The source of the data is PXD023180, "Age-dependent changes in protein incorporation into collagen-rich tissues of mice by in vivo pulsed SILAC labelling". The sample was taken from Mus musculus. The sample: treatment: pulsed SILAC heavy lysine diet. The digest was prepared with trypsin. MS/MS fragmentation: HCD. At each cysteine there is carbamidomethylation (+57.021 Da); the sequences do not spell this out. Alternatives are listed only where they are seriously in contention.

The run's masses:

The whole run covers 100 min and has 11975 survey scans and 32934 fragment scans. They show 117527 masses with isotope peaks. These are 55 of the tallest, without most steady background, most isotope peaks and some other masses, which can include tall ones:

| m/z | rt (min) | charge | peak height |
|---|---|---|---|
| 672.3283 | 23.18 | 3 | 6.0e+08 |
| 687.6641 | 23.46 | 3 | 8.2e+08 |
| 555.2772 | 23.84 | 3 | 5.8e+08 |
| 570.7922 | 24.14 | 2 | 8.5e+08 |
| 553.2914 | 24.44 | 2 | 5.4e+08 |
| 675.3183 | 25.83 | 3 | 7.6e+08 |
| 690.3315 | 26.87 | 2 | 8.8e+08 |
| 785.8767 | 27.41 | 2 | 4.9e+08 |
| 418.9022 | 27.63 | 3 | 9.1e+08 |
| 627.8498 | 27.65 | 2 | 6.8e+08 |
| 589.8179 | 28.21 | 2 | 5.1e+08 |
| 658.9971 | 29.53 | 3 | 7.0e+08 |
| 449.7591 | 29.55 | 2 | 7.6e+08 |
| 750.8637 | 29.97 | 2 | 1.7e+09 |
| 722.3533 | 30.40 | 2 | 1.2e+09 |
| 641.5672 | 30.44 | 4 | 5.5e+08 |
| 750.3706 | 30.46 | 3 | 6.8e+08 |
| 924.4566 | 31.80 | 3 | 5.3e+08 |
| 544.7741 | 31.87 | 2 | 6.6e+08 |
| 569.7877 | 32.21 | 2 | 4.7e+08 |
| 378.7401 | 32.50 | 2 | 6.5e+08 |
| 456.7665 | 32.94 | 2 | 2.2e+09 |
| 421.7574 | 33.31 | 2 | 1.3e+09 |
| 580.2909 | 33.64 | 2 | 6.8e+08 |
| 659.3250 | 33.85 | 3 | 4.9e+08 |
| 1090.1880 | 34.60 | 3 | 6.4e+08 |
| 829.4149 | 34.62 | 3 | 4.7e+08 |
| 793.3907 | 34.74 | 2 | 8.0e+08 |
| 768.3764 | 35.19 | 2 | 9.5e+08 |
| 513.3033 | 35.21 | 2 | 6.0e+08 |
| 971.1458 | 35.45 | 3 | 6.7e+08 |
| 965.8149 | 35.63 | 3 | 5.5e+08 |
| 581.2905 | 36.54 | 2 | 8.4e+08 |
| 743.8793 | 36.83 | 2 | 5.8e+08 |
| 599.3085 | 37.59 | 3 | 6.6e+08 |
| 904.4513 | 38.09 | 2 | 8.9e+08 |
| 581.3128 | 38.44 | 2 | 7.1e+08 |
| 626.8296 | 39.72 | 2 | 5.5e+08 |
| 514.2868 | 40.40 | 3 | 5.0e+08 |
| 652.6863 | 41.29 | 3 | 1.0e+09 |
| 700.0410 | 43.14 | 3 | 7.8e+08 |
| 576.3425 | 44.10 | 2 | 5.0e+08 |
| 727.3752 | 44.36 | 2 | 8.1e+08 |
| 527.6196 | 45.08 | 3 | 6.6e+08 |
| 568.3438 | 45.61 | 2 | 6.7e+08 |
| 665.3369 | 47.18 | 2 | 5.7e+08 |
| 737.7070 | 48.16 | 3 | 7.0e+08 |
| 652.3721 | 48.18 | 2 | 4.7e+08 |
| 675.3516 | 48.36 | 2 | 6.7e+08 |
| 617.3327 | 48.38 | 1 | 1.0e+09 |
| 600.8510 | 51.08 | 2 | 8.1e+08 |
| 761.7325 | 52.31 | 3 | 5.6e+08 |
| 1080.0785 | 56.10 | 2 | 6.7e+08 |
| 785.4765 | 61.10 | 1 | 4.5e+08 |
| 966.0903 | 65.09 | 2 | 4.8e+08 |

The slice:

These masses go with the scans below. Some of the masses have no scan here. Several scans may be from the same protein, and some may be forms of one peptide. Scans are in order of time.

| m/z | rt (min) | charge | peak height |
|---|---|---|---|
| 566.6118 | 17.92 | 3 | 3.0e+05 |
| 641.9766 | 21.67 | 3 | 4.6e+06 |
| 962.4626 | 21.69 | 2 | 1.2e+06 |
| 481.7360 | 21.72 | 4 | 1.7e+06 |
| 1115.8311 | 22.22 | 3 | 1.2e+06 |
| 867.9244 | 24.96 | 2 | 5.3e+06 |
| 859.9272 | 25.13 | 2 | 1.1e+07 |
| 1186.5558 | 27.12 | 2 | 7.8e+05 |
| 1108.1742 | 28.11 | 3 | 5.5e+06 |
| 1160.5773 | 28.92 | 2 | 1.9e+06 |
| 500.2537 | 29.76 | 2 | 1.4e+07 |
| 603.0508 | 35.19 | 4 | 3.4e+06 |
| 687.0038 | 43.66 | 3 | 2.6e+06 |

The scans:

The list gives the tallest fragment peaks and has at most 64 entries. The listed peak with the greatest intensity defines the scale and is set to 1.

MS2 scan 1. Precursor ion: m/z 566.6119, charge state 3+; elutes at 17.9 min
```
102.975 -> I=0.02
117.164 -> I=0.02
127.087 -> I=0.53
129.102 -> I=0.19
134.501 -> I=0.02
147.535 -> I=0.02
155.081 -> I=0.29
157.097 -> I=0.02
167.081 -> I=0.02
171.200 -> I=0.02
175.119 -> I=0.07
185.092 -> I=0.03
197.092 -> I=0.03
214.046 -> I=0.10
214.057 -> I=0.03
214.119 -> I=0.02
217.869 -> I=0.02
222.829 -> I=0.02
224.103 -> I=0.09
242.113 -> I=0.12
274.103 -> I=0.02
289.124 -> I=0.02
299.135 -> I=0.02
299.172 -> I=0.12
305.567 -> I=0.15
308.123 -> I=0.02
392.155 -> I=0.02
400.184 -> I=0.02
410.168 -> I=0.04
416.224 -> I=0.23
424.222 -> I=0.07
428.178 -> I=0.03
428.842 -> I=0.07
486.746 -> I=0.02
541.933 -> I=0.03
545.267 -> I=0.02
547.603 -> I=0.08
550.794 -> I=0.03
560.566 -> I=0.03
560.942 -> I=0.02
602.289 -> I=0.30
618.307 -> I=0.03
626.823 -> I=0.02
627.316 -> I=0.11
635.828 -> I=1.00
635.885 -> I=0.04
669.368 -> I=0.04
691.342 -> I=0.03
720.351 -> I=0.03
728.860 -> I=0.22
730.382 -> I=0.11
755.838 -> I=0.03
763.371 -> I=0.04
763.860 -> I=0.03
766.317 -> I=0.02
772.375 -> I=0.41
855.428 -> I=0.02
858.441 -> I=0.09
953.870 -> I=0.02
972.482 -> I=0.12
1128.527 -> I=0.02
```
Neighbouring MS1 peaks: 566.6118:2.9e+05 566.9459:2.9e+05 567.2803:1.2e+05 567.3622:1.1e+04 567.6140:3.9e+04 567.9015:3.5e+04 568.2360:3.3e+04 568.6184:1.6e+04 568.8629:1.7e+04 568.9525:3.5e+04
Labelled peaks: y(1) +R = 175.12; y(4) +P[Oxidation]GA = 416.22; y(5) +E = 545.27; y(6) +G = 602.29; y(7) +K = 730.38; y(9) +GA = 858.44; y(10) +N = 972.48; y(10)^2 = 486.75; y(11)^2 +K = 550.79; y(13)^2 +P[Oxidation]G = 635.83; y(15)^2 +GE = 728.86; y(16)^2 +S = 772.38; y(17)^3 +P = 547.60; b(2) +GP = 155.08; b(3) +S = 242.11; b(4) +G = 299.14; b(5) +E = 428.18; y(13)-H2O^2 = 626.82; y(13)-NH3^2 = 627.32; y(14)-H2O^2 = 691.34; y(15)-NH3^2 = 720.35; y(16)-H2O^2 = 763.37; y(16)-NH3^2 = 763.86; b(3)-H2O = 224.10; b(5)-H2O = 410.17; a(2) = 127.09; a(3) = 214.12; a(5) = 400.18; PS-CO internal = 157.10; PS-H2O internal = 167.08; PS internal = 185.09; SGE internal = 274.10; P[Oxidation]GK internal = 299.17
Assignment: GPSGEP[Oxidation]GKNGAKGEP[Oxidation]GAR, likely, 75%; alternatively anything else, unlikely, 25%
Source protein: Collagen alpha-1(III) chain (Col3a1, P08121), if the peptide is right

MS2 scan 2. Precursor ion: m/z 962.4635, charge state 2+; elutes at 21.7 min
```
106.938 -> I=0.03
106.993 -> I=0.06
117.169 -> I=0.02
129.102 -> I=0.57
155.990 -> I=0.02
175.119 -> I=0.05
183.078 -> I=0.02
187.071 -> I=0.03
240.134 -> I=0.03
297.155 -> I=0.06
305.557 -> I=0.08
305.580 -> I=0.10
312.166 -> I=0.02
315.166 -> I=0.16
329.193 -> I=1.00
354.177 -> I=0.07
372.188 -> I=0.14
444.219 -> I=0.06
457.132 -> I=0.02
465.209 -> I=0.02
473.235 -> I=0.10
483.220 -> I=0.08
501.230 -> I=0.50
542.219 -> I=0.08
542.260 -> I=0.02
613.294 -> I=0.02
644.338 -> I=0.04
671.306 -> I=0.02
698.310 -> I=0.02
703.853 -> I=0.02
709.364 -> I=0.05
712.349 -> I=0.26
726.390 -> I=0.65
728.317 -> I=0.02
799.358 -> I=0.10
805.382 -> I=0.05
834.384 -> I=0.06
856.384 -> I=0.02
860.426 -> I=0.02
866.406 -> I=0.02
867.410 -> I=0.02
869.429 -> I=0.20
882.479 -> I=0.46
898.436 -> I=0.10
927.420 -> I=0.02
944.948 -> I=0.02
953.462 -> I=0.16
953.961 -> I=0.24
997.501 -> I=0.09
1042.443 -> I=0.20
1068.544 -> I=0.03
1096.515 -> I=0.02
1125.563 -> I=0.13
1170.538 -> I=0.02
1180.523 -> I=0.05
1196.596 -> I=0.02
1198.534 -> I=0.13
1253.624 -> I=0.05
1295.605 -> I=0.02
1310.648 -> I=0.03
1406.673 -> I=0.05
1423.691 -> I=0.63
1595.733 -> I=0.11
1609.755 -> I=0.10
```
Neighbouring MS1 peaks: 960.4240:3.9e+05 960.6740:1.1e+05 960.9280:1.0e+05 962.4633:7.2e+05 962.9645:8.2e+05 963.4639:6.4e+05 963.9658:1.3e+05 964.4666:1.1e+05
Labelled peaks: y(1) +R = 175.12; y(3) +GP = 329.19; y(4) +D = 444.22; y(7) +PGK = 726.39; y(9) +GV = 882.48; y(10) +D = 997.50; y(11) +A = 1068.54; y(12) +G = 1125.56; y(13) +A = 1196.60; y(14) +G = 1253.62; y(15) +G = 1310.65; y(16) +P[Oxidation] = 1423.69; y(16)^2 = 712.35; y(18) +GE = 1609.76; y(18)^2 = 805.38; y(19)^2 +K = 869.43; b(2) +GE = 187.07; b(3) +K = 315.17; b(4) +G = 372.19; b(5) +E = 501.23; b(7) +P[Oxidation]G = 671.31; b(8) +G = 728.32; b(9) +A = 799.36; b(10) +G = 856.38; b(11) +A = 927.42; b(12) +D = 1042.44; b(14) +GV = 1198.53; b(18) = 1595.73; y(3)-NH3 = 312.17; y(7)-NH3 = 709.36; y(16)-NH3 = 1406.67; y(19)-H2O^2 = 860.43; b(3)-H2O = 297.16; b(4)-H2O = 354.18; b(5)-H2O = 483.22; b(14)-H2O = 1180.52; b(20)-H2O^2 = 866.41; a(5) = 473.24; a(14) = 1170.54; prec-H2O^2 = 953.46; prec-H2O^2 iso1 = 953.96
Assignment: GEKGEP[Oxidation]GGAGADGVPGKDGPR, probable, 90%
Source protein: Collagen alpha-1(III) chain (Col3a1, P08121)

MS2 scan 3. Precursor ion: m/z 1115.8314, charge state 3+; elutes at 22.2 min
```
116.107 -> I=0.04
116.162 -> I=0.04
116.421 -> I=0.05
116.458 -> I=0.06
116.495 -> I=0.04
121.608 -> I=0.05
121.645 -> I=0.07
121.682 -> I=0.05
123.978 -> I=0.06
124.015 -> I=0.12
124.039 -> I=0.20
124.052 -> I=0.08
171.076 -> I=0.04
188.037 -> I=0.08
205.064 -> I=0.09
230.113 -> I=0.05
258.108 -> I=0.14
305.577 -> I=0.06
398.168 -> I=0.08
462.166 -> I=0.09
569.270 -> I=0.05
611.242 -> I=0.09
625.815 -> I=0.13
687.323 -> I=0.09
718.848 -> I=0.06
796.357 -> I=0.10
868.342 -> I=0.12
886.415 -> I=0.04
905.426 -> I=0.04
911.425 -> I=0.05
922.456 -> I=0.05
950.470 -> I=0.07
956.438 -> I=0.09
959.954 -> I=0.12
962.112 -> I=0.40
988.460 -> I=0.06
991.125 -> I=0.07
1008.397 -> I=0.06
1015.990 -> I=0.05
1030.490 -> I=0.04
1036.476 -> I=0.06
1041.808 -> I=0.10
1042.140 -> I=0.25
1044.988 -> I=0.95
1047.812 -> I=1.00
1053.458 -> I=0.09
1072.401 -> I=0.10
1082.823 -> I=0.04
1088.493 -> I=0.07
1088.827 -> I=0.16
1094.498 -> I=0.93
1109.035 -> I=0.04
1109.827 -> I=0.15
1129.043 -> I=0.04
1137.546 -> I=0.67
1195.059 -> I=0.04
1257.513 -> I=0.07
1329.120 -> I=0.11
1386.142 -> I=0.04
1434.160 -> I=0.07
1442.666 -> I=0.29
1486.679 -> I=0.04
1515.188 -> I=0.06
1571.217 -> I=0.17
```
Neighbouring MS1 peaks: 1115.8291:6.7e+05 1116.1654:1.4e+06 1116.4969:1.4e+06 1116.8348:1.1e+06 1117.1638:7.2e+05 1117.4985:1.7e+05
Labelled peaks: y(10) = 950.47; y(13)^2 +SGR = 625.82; y(15)^2 +GE = 718.85; y(19)^2 = 911.43; y(20)^2 +P = 959.95; y(21)^2 +G = 988.46; y(22)^2 +P[Oxidation] = 1044.99; y(23)^2 +K = 1109.04; y(24)^2 +G = 1137.55; y(25)^2 +D = 1195.06; y(28)^2 +PGN = 1329.12; y(30)^2 +GG = 1386.14; y(31)^2 +P[Oxidation] = 1442.67; y(34)^2 +P[Oxidation]GS = 1571.22; y(34)^3 = 1047.81; b(2) +GM[Oxidation] = 205.06; b(5) +P[Oxidation]GS = 462.17; b(12) = 1072.40; b(14) +GK = 1257.51; y(22)-NH3^2 = 1036.48; y(24)-NH3^2 = 1129.04; y(31)-NH3^2 = 1434.16; b(5)-CH4SO = 398.17; b(12)-CH4SO = 1008.40; prec-CH4SO^3 = 1094.50; prec-H2O^3 = 1109.83; P[Oxidation]GS internal = 258.11; PGNDGK internal = 569.27
Assignment: GM[Oxidation]P[Oxidation]GSP[Oxidation]GGPGNDGKP[Oxidation]GPP[Oxidation]GSQGESGRP[Oxidation]GPP[Oxidation]GPSGPR, unlikely, 30%; alternatively anything else, likely, 70%
Source protein: Collagen alpha-1(III) chain (Col3a1, P08121), if the peptide is right

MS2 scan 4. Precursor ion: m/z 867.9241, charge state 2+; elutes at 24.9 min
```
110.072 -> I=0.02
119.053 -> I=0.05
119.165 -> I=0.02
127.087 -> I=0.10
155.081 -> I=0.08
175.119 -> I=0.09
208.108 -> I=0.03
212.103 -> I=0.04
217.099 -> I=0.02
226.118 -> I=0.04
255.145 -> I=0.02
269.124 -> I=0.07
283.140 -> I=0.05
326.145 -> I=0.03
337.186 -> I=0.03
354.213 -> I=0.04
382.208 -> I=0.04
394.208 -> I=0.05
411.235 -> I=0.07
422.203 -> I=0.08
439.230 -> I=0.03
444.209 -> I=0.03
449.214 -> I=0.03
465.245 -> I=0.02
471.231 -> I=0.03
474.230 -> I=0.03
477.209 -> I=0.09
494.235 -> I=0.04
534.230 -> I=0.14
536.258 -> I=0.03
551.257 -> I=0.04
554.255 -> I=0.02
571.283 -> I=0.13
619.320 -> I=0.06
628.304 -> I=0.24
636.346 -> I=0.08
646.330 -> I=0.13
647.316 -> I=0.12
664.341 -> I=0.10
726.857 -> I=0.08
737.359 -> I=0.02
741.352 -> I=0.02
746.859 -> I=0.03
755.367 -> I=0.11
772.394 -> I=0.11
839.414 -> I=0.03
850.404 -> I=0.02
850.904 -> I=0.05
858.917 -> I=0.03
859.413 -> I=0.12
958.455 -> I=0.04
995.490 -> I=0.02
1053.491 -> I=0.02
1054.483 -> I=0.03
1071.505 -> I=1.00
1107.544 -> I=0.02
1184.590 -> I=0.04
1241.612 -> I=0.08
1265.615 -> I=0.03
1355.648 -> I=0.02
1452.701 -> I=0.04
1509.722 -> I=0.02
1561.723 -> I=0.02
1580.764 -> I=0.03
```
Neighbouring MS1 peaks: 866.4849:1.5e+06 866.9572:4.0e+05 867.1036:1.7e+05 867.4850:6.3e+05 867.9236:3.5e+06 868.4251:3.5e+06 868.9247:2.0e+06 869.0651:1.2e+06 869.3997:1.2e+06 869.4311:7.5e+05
Labelled peaks: no ion series assigned
Assignment: unidentified

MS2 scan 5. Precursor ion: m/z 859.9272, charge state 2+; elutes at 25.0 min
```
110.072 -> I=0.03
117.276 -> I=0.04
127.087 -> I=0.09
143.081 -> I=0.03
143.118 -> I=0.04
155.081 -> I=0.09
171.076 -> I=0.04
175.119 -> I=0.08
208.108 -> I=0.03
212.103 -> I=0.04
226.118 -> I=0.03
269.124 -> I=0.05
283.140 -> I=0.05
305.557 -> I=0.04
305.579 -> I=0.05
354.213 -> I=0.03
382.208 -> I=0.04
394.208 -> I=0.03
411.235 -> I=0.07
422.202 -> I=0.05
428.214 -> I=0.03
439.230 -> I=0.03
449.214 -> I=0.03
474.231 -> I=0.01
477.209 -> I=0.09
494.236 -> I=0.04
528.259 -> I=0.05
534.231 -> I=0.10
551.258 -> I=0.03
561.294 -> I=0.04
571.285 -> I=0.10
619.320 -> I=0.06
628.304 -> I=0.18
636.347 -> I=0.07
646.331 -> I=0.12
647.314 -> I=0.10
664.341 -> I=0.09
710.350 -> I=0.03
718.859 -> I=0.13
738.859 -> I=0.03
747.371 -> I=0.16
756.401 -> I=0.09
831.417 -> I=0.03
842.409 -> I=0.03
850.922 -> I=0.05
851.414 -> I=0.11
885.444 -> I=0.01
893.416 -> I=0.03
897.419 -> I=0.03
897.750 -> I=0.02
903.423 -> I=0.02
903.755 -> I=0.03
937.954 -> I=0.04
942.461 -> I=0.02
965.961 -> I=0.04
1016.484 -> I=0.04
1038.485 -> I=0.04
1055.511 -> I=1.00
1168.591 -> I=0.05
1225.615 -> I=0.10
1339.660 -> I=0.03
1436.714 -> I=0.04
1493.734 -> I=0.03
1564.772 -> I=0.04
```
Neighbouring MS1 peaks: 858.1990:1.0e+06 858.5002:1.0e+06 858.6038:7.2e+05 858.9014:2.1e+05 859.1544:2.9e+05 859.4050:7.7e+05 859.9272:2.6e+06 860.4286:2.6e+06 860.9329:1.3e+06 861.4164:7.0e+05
Labelled peaks: y(1) +R = 175.12; y(4) +P[Oxidation]GE = 474.23; y(5) +P = 571.29; y(6) +G = 628.30; y(7) +K = 756.40; y(8) +E = 885.44; y(9) +G = 942.46; y(10) +P[Oxidation] = 1055.51; y(10)^2 = 528.26; y(11) +I = 1168.59; y(12) +G = 1225.62; y(13) +N = 1339.66; y(14) +P = 1436.71; y(14)^2 = 718.86; y(15) +G = 1493.73; y(15)^2 = 747.37; y(16) +A = 1564.77; y(17)^2 +P = 831.42; b(2) +GP = 155.08; b(3) +A = 226.12; b(4) +G = 283.14; b(6) +PN = 494.24; b(7) +G = 551.26; b(8) +I = 664.34; y(10)-NH3 = 1038.49; y(14)-NH3^2 = 710.35; y(15)-NH3^2 = 738.86; b(3)-H2O = 208.11; b(6)-NH3 = 477.21; b(7)-NH3 = 534.23; b(8)-H2O = 646.33; b(8)-NH3 = 647.31; a(2) = 127.09; a(8) = 636.35; prec-H2O^2 = 850.92; prec-NH3^2 = 851.41; P[Oxidation]G-CO internal = 143.08; P[Oxidation]G internal = 171.08; PN internal = 212.10; GPN internal = 269.12; PNGI internal = 382.21; P[Oxidation]GEK internal = 428.21
Assignment: GPAGPNGIP[Oxidation]GEKGPP[Oxidation]GER, likely, 75%; alternatively anything else, unlikely, 25%
Source protein: Collagen alpha-1(III) chain (Col3a1, P08121), if the peptide is right

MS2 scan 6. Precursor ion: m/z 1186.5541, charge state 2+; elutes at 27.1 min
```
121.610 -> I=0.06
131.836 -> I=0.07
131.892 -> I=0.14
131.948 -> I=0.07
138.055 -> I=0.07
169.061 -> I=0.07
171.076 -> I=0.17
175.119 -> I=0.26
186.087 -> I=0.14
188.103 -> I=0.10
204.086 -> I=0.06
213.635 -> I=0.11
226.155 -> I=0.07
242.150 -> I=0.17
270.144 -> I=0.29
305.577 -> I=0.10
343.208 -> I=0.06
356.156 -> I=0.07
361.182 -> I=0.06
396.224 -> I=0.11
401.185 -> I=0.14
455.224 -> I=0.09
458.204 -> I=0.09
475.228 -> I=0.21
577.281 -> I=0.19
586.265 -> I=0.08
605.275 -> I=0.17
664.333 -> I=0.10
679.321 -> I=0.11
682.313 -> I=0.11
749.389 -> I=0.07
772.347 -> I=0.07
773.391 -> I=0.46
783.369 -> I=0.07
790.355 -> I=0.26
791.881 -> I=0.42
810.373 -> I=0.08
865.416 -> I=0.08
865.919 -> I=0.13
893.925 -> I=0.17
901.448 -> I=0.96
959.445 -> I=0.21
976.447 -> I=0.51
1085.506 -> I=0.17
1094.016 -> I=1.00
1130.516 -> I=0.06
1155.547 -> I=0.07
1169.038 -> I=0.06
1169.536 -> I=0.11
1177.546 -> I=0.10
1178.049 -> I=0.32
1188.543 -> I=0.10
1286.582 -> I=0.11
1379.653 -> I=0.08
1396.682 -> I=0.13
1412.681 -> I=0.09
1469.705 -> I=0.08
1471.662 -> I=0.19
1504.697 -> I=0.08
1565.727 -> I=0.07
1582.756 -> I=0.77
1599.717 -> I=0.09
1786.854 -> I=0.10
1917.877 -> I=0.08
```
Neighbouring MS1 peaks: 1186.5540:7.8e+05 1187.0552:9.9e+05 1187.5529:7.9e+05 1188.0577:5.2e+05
Labelled peaks: y(1) +R = 175.12; y(3) +GE = 361.18; y(4) +N = 475.23; y(7) +P[Oxidation]GK = 773.39; y(9) +GA = 901.45; y(11) +ND = 1130.52; y(14) +PKG = 1412.68; y(15) +G = 1469.71; y(16) +P[Oxidation] = 1582.76; y(16)^2 = 791.88; y(17)^2 +F = 865.42; y(18) +G = 1786.85; y(18)^2 = 893.93; y(19) +M = 1917.88; y(19)^2 = 959.45; y(22)^2 +P[Oxidation]GV = 1094.02; b(2) +GQ = 186.09; b(4) +P[Oxidation]G = 356.16; b(5) +V = 455.22; b(6) +M = 586.27; b(8) +GF = 790.36; b(15) = 1471.66; b(17) +GA = 1599.72; y(4)-NH3 = 458.20; y(12)-H2O = 1169.54; y(16)-NH3 = 1565.73; y(16)-NH3^2 = 783.37; y(22)-NH3^2 = 1085.51; b(2)-NH3 = 169.06; b(8)-H2O = 772.35; prec-H2O^2 = 1177.55; prec-NH3^2 = 1178.05; P[Oxidation]G internal = 171.08; PK internal = 226.16; P[Oxidation]GV internal = 270.14; P[Oxidation]GPK internal = 396.22; P[Oxidation]GVM internal = 401.19; P[Oxidation]GVMGF internal = 605.28; y(17)^2 iso1 = 865.92
Assignment: GQP[Oxidation]GVMGFP[Oxidation]GPKGNDGAP[Oxidation]GKNGER, likely, 75%; alternatively anything else, unlikely, 25%
Source protein: Collagen alpha-1(III) chain (Col3a1, P08121), if the peptide is right

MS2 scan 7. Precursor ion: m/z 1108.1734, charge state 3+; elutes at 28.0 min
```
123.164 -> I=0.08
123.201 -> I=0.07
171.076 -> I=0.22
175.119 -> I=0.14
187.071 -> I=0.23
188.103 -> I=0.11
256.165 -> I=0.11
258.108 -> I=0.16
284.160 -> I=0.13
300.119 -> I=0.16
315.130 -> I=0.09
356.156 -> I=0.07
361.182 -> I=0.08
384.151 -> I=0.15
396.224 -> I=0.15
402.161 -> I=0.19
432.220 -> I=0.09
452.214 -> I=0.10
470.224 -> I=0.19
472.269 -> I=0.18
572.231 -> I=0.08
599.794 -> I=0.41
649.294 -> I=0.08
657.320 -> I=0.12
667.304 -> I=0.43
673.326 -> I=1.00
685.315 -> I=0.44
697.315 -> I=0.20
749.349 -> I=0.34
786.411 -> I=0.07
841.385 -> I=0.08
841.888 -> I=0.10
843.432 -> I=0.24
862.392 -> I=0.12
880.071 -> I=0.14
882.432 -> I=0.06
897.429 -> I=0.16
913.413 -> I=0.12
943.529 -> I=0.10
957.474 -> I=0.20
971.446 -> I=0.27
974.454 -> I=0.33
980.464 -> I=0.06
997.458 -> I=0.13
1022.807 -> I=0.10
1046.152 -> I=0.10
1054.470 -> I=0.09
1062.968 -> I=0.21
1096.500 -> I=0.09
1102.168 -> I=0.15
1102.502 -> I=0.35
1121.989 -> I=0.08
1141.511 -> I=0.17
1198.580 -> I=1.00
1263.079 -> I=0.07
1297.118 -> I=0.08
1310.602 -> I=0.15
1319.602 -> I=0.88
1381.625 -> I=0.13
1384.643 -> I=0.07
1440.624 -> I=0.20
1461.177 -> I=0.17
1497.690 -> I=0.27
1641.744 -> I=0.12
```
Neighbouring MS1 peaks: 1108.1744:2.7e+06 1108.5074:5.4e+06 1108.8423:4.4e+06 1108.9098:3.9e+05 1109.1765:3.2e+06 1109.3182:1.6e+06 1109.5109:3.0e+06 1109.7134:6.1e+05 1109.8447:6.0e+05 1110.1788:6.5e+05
Labelled peaks: y(1) +R = 175.12; y(3) +GE = 361.18; y(4) +A = 432.22; y(7) +P[Oxidation]GA = 673.33; y(8) +L = 786.41; y(9) +G = 843.43; y(10) +N = 957.47; y(13) +P[Oxidation]GA = 1198.58; y(13)^2 = 599.79; y(15) +GE = 1384.64; y(16) +P[Oxidation] = 1497.69; y(16)^2 = 749.35; y(18) +GS = 1641.74; y(21)^2 +GKD = 971.45; y(24)^2 +GED = 1121.99; y(27)^2 +GPK = 1263.08; y(28)^2 +P[Oxidation] = 1319.60; y(31)^2 +P[Oxidation]GI = 1461.18; y(34)^3 +AGS = 1046.15; b(2) +GE = 187.07; b(3) +A = 258.11; b(4) +G = 315.13; b(5) +S = 402.16; b(7) +P[Oxidation]G = 572.23; b(8) +I = 685.32; b(15) = 1381.63; b(18)^2 +GKD = 841.39; b(20)^2 +GS = 913.41; b(23)^2 +P[Oxidation]GE = 1062.97; y(14)-NH3 = 1310.60; b(5)-H2O = 384.15; b(8)-H2O = 667.30; a(8) = 657.32; prec-H2O^3 = 1102.17; prec-NH3^3 = 1102.50; P[Oxidation]G internal = 171.08; P[Oxidation]GI internal = 284.16; P[Oxidation]GE internal = 300.12; P[Oxidation]GAN internal = 356.16; P[Oxidation]GPK internal = 396.22; b(18)^2 iso1 = 841.89
Assignment: GEAGSP[Oxidation]GIP[Oxidation]GPKGEDGKDGSP[Oxidation]GEP[Oxidation]GANGLP[Oxidation]GAAGER, likely, 70%; alternatively anything else, unlikely, 30%
Source protein: Collagen alpha-1(III) chain (Col3a1, P08121), if the peptide is right

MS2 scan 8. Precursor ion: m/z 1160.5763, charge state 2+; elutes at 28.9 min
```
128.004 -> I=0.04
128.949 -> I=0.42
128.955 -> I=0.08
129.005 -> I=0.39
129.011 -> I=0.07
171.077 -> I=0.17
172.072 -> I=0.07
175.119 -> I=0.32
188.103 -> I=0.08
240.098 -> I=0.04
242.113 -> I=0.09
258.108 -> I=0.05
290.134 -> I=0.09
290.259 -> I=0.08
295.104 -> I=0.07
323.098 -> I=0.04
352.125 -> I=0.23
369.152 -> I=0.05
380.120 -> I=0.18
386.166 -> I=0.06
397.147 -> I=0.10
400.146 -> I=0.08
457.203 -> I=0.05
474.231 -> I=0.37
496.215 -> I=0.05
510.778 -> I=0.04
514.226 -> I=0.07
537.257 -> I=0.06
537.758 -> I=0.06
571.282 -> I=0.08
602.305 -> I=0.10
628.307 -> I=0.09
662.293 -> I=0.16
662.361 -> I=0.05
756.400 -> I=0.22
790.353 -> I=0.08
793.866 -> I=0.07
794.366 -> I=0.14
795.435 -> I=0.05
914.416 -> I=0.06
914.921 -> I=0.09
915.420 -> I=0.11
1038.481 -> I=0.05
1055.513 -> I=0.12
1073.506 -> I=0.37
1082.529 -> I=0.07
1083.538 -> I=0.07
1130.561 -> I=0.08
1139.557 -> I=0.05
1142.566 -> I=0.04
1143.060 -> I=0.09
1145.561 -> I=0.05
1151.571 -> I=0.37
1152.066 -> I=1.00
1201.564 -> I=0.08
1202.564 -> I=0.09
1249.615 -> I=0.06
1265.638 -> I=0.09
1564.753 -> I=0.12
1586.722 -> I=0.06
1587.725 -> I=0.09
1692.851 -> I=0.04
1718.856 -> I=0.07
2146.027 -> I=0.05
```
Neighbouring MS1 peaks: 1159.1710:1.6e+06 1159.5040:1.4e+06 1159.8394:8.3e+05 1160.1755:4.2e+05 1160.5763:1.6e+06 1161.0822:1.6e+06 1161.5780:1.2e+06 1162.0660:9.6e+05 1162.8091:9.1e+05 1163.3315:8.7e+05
Labelled peaks: y(1) +R = 175.12; y(4) +P[Oxidation]GE = 474.23; y(5) +P = 571.28; y(6) +G = 628.31; y(7) +K = 756.40; y(10) +P[Oxidation]GE = 1055.51; y(18) = 1718.86; y(22)^2 = 1083.54; b(3) +GPS = 242.11; b(6) +GFR = 602.31; b(14) = 1265.64; b(17) +P[Oxidation]GE = 1564.75; b(18) +K = 1692.85; b(23) = 2146.03; y(4)-NH3 = 457.20; y(10)-NH3 = 1038.48; prec-H2O^2 = 1151.57; prec-NH3^2 = 1152.07; P[Oxidation]G internal = 171.08; NG internal = 172.07
Assignment: GPSGFRGPAGPNGIP[Oxidation]GEKGPP[Oxidation]GER, unlikely, 35%; alternatively anything else, likely, 65%
Source protein: Collagen alpha-1(III) chain (Col3a1, P08121), if the peptide is right

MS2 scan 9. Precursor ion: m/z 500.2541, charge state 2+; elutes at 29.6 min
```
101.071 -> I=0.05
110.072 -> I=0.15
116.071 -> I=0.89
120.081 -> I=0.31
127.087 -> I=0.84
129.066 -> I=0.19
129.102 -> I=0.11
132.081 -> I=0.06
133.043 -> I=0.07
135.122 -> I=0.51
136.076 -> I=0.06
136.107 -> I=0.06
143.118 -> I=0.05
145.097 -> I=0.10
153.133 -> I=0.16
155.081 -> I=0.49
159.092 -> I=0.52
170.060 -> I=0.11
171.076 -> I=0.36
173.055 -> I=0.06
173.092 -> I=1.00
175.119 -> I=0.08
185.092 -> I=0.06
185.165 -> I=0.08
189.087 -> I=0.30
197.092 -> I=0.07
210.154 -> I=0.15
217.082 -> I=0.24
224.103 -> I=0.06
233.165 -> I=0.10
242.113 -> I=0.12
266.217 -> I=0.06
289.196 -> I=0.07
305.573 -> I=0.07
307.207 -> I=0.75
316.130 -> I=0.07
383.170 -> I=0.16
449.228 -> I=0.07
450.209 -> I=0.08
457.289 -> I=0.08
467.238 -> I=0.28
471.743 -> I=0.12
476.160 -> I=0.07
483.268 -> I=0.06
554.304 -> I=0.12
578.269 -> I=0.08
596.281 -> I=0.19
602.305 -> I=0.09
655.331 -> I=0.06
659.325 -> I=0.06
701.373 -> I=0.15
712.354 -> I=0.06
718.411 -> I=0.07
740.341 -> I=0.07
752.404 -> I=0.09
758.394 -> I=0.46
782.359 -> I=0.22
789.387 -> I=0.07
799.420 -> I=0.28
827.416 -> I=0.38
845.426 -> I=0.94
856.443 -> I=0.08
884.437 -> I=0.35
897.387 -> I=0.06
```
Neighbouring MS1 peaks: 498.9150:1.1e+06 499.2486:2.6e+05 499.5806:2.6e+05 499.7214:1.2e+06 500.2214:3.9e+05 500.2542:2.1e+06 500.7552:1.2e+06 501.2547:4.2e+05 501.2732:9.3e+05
Labelled peaks: y(1) +P = 116.07; y(2) +G = 173.09; y(6) = 554.30; y(7) +F = 701.37; y(8) +G = 758.39; y(9) +S = 845.43; y(10)^2 +P = 471.74; b(2) +GP = 155.08; b(3) +S = 242.11; b(6) +GFR = 602.31; b(7) +G = 659.33; b(9) +PA = 827.42; b(10) +G = 884.44; b(3)-H2O = 224.10; a(2) = 127.09; a(9) = 799.42; a(10) = 856.44; AG-CO internal = 101.07; AG internal = 129.07; PS internal = 185.09; imm. F = 120.08
Assignment: GPSGFRGPAGP, confident, 99%
Source protein: Collagen alpha-1(III) chain (Col3a1, P08121)

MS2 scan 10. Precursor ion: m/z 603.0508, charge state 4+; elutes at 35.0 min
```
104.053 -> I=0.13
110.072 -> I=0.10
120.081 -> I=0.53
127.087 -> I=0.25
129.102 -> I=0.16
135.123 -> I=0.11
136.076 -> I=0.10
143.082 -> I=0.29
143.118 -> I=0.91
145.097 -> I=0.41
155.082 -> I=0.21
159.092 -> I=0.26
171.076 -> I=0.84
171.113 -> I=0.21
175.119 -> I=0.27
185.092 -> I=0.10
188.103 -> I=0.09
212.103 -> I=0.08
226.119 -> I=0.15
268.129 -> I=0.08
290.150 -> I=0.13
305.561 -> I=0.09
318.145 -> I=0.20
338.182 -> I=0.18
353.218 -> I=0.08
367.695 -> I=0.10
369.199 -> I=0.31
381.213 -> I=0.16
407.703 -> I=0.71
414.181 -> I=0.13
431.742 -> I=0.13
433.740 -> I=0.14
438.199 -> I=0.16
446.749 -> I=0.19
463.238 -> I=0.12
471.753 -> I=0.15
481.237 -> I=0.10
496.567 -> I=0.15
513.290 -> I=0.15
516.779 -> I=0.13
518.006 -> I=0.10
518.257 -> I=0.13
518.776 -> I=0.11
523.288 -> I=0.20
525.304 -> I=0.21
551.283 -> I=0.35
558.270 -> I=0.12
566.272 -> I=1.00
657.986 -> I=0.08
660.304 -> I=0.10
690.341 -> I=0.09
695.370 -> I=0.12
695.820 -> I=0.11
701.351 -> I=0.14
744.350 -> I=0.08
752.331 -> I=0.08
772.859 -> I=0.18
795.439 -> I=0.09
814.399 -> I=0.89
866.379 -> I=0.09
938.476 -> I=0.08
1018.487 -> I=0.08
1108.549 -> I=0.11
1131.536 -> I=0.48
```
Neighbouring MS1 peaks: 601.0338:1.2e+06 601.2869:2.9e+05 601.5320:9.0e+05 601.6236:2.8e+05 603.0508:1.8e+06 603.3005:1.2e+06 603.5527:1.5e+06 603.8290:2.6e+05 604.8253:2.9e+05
Labelled peaks: y(1) +R = 175.12; y(3) +GH = 369.20; y(6) +GM[Oxidation]K = 701.35; y(7) +P[Oxidation] = 814.40; y(7)^2 = 407.70; y(8)^2 +F = 481.24; y(9) +G = 1018.49; y(10) +P[Oxidation] = 1131.54; y(10)^2 = 566.27; y(12)^2 +GM = 660.30; y(13)^2 +A = 695.82; y(14)^2 +P = 744.35; y(14)^3 = 496.57; y(15)^2 +G = 772.86; y(16)^3 +K = 558.27; y(20)^3 = 690.34; b(2) +GL = 171.11; a(2) = 143.12; GP-CO internal = 127.09; P[Oxidation]G-CO internal = 143.08; GP internal = 155.08; P[Oxidation]G internal = 171.08; GPA internal = 226.12; P[Oxidation]GF internal = 318.15; P[Oxidation]P[Oxidation]GIK internal = 525.30; imm. M = 104.05; imm. H = 110.07; imm. F = 120.08
Assignment: GLP[Oxidation]GP[Oxidation]P[Oxidation]GIKGPAGMP[Oxidation]GFP[Oxidation]GM[Oxidation]KGHR, likely, 75%; alternatively anything else, unlikely, 25%
Source protein: Collagen alpha-1(III) chain (Col3a1, P08121), if the peptide is right

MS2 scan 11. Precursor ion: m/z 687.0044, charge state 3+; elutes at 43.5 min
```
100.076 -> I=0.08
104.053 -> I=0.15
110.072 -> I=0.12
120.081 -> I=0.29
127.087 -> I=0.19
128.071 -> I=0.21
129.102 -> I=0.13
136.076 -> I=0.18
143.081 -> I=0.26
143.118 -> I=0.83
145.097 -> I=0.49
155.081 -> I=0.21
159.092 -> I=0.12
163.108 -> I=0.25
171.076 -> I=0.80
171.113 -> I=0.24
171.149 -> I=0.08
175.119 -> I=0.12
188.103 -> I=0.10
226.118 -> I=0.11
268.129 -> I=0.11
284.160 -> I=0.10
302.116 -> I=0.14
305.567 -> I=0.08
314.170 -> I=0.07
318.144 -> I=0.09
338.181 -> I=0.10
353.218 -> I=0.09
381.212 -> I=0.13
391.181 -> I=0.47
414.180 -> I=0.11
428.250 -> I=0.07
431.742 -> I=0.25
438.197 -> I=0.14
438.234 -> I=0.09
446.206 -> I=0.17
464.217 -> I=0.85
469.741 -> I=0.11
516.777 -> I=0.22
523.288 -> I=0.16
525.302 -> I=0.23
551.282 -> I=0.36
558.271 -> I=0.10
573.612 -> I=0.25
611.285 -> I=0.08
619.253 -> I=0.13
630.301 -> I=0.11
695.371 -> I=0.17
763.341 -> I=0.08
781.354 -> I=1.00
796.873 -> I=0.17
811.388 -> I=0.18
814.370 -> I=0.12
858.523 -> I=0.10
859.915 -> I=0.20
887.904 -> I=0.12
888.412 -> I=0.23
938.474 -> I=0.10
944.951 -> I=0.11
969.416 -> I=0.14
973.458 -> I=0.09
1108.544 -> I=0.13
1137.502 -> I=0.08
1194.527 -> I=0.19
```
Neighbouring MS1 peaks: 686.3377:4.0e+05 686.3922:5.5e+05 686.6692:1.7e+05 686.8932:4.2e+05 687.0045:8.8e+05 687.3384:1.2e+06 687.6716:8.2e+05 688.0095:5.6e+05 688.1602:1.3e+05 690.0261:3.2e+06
Labelled peaks: y(4) = 464.22; y(5) +F = 611.29; y(7) +P[Oxidation]G = 781.35; y(7)^2 = 391.18; y(9) +GM = 969.42; y(11) +PA = 1137.50; y(12) +G = 1194.53; y(17)^2 = 859.92; y(19)^2 +P[Oxidation]G = 944.95; y(19)^3 = 630.30; b(2) +GL = 171.11; b(3) +P[Oxidation] = 284.16; y(1)-H2O = 129.10; y(4)-H2O = 446.21; a(2) = 143.12; GPA internal = 226.12; GMP[Oxidation] internal = 302.12; P[Oxidation]GF internal = 318.14; P[Oxidation]P[Oxidation]GIK internal = 525.30; imm. M = 104.05; imm. F = 120.08
Assignment: GLP[Oxidation]GP[Oxidation]P[Oxidation]GIKGPAGMP[Oxidation]GFP[Oxidation]GM[Oxidation]K, unlikely, 20%; alternatively GLP[Oxidation]GPP[Oxidation]GIKGP[Oxidation]AGMP[Oxidation]GFP[Oxidation]GM[Oxidation]K, unlikely, 15%; alternatively anything else, likely, 65%
Same sequence; the site is what is uncertain.
Source protein: Collagen alpha-1(III) chain (Col3a1, P08121), if the peptide is right

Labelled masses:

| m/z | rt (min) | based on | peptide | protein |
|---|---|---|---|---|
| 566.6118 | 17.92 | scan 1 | GPSGEP[Oxidation]GKNGAKGEP[Oxidation]GAR (uncertain) | Col3a1, if the peptide is right |
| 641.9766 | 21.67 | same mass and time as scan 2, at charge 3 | GEKGEP[Oxidation]GGAGADGVPGKDGPR | Col3a1 |
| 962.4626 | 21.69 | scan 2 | GEKGEP[Oxidation]GGAGADGVPGKDGPR | Col3a1 |
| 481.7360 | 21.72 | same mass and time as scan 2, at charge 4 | GEKGEP[Oxidation]GGAGADGVPGKDGPR | Col3a1 |
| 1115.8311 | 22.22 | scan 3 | GM[Oxidation]P[Oxidation]GSP[Oxidation]GGPGNDGKP[Oxidation]GPP[Oxidation]GSQGESGRP[Oxidation]GPP[Oxidation]GPSGPR (only a guess) | Col3a1, if the peptide is right |
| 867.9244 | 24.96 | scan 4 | unlabelled | - |
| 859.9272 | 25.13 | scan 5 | GPAGPNGIP[Oxidation]GEKGPP[Oxidation]GER (uncertain) | Col3a1, if the peptide is right |
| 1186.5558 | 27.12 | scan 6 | GQP[Oxidation]GVMGFP[Oxidation]GPKGNDGAP[Oxidation]GKNGER (uncertain) | Col3a1, if the peptide is right |
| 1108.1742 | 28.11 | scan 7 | GEAGSP[Oxidation]GIP[Oxidation]GPKGEDGKDGSP[Oxidation]GEP[Oxidation]GANGLP[Oxidation]GAAGER (uncertain) | Col3a1, if the peptide is right |
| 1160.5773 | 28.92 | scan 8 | GPSGFRGPAGPNGIP[Oxidation]GEKGPP[Oxidation]GER (only a guess) | Col3a1, if the peptide is right |
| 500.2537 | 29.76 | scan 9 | GPSGFRGPAGP | Col3a1 |
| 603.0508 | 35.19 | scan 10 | GLP[Oxidation]GP[Oxidation]P[Oxidation]GIKGPAGMP[Oxidation]GFP[Oxidation]GM[Oxidation]KGHR (uncertain) | Col3a1, if the peptide is right |
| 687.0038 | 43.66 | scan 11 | GLP[Oxidation]GP[Oxidation]P[Oxidation]GIKGPAGMP[Oxidation]GFP[Oxidation]GM[Oxidation]K (only a guess) | Col3a1, if the peptide is right |

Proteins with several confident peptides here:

- Scans 2 and 9: 2 peptides of Collagen alpha-1(III) chain (Col3a1, P08121). These scans cover residues 485-495 and 740-760 of its 1464 residues. Scans 1, 3, 5, 6, 7, 8, 10 and 11 may belong here too.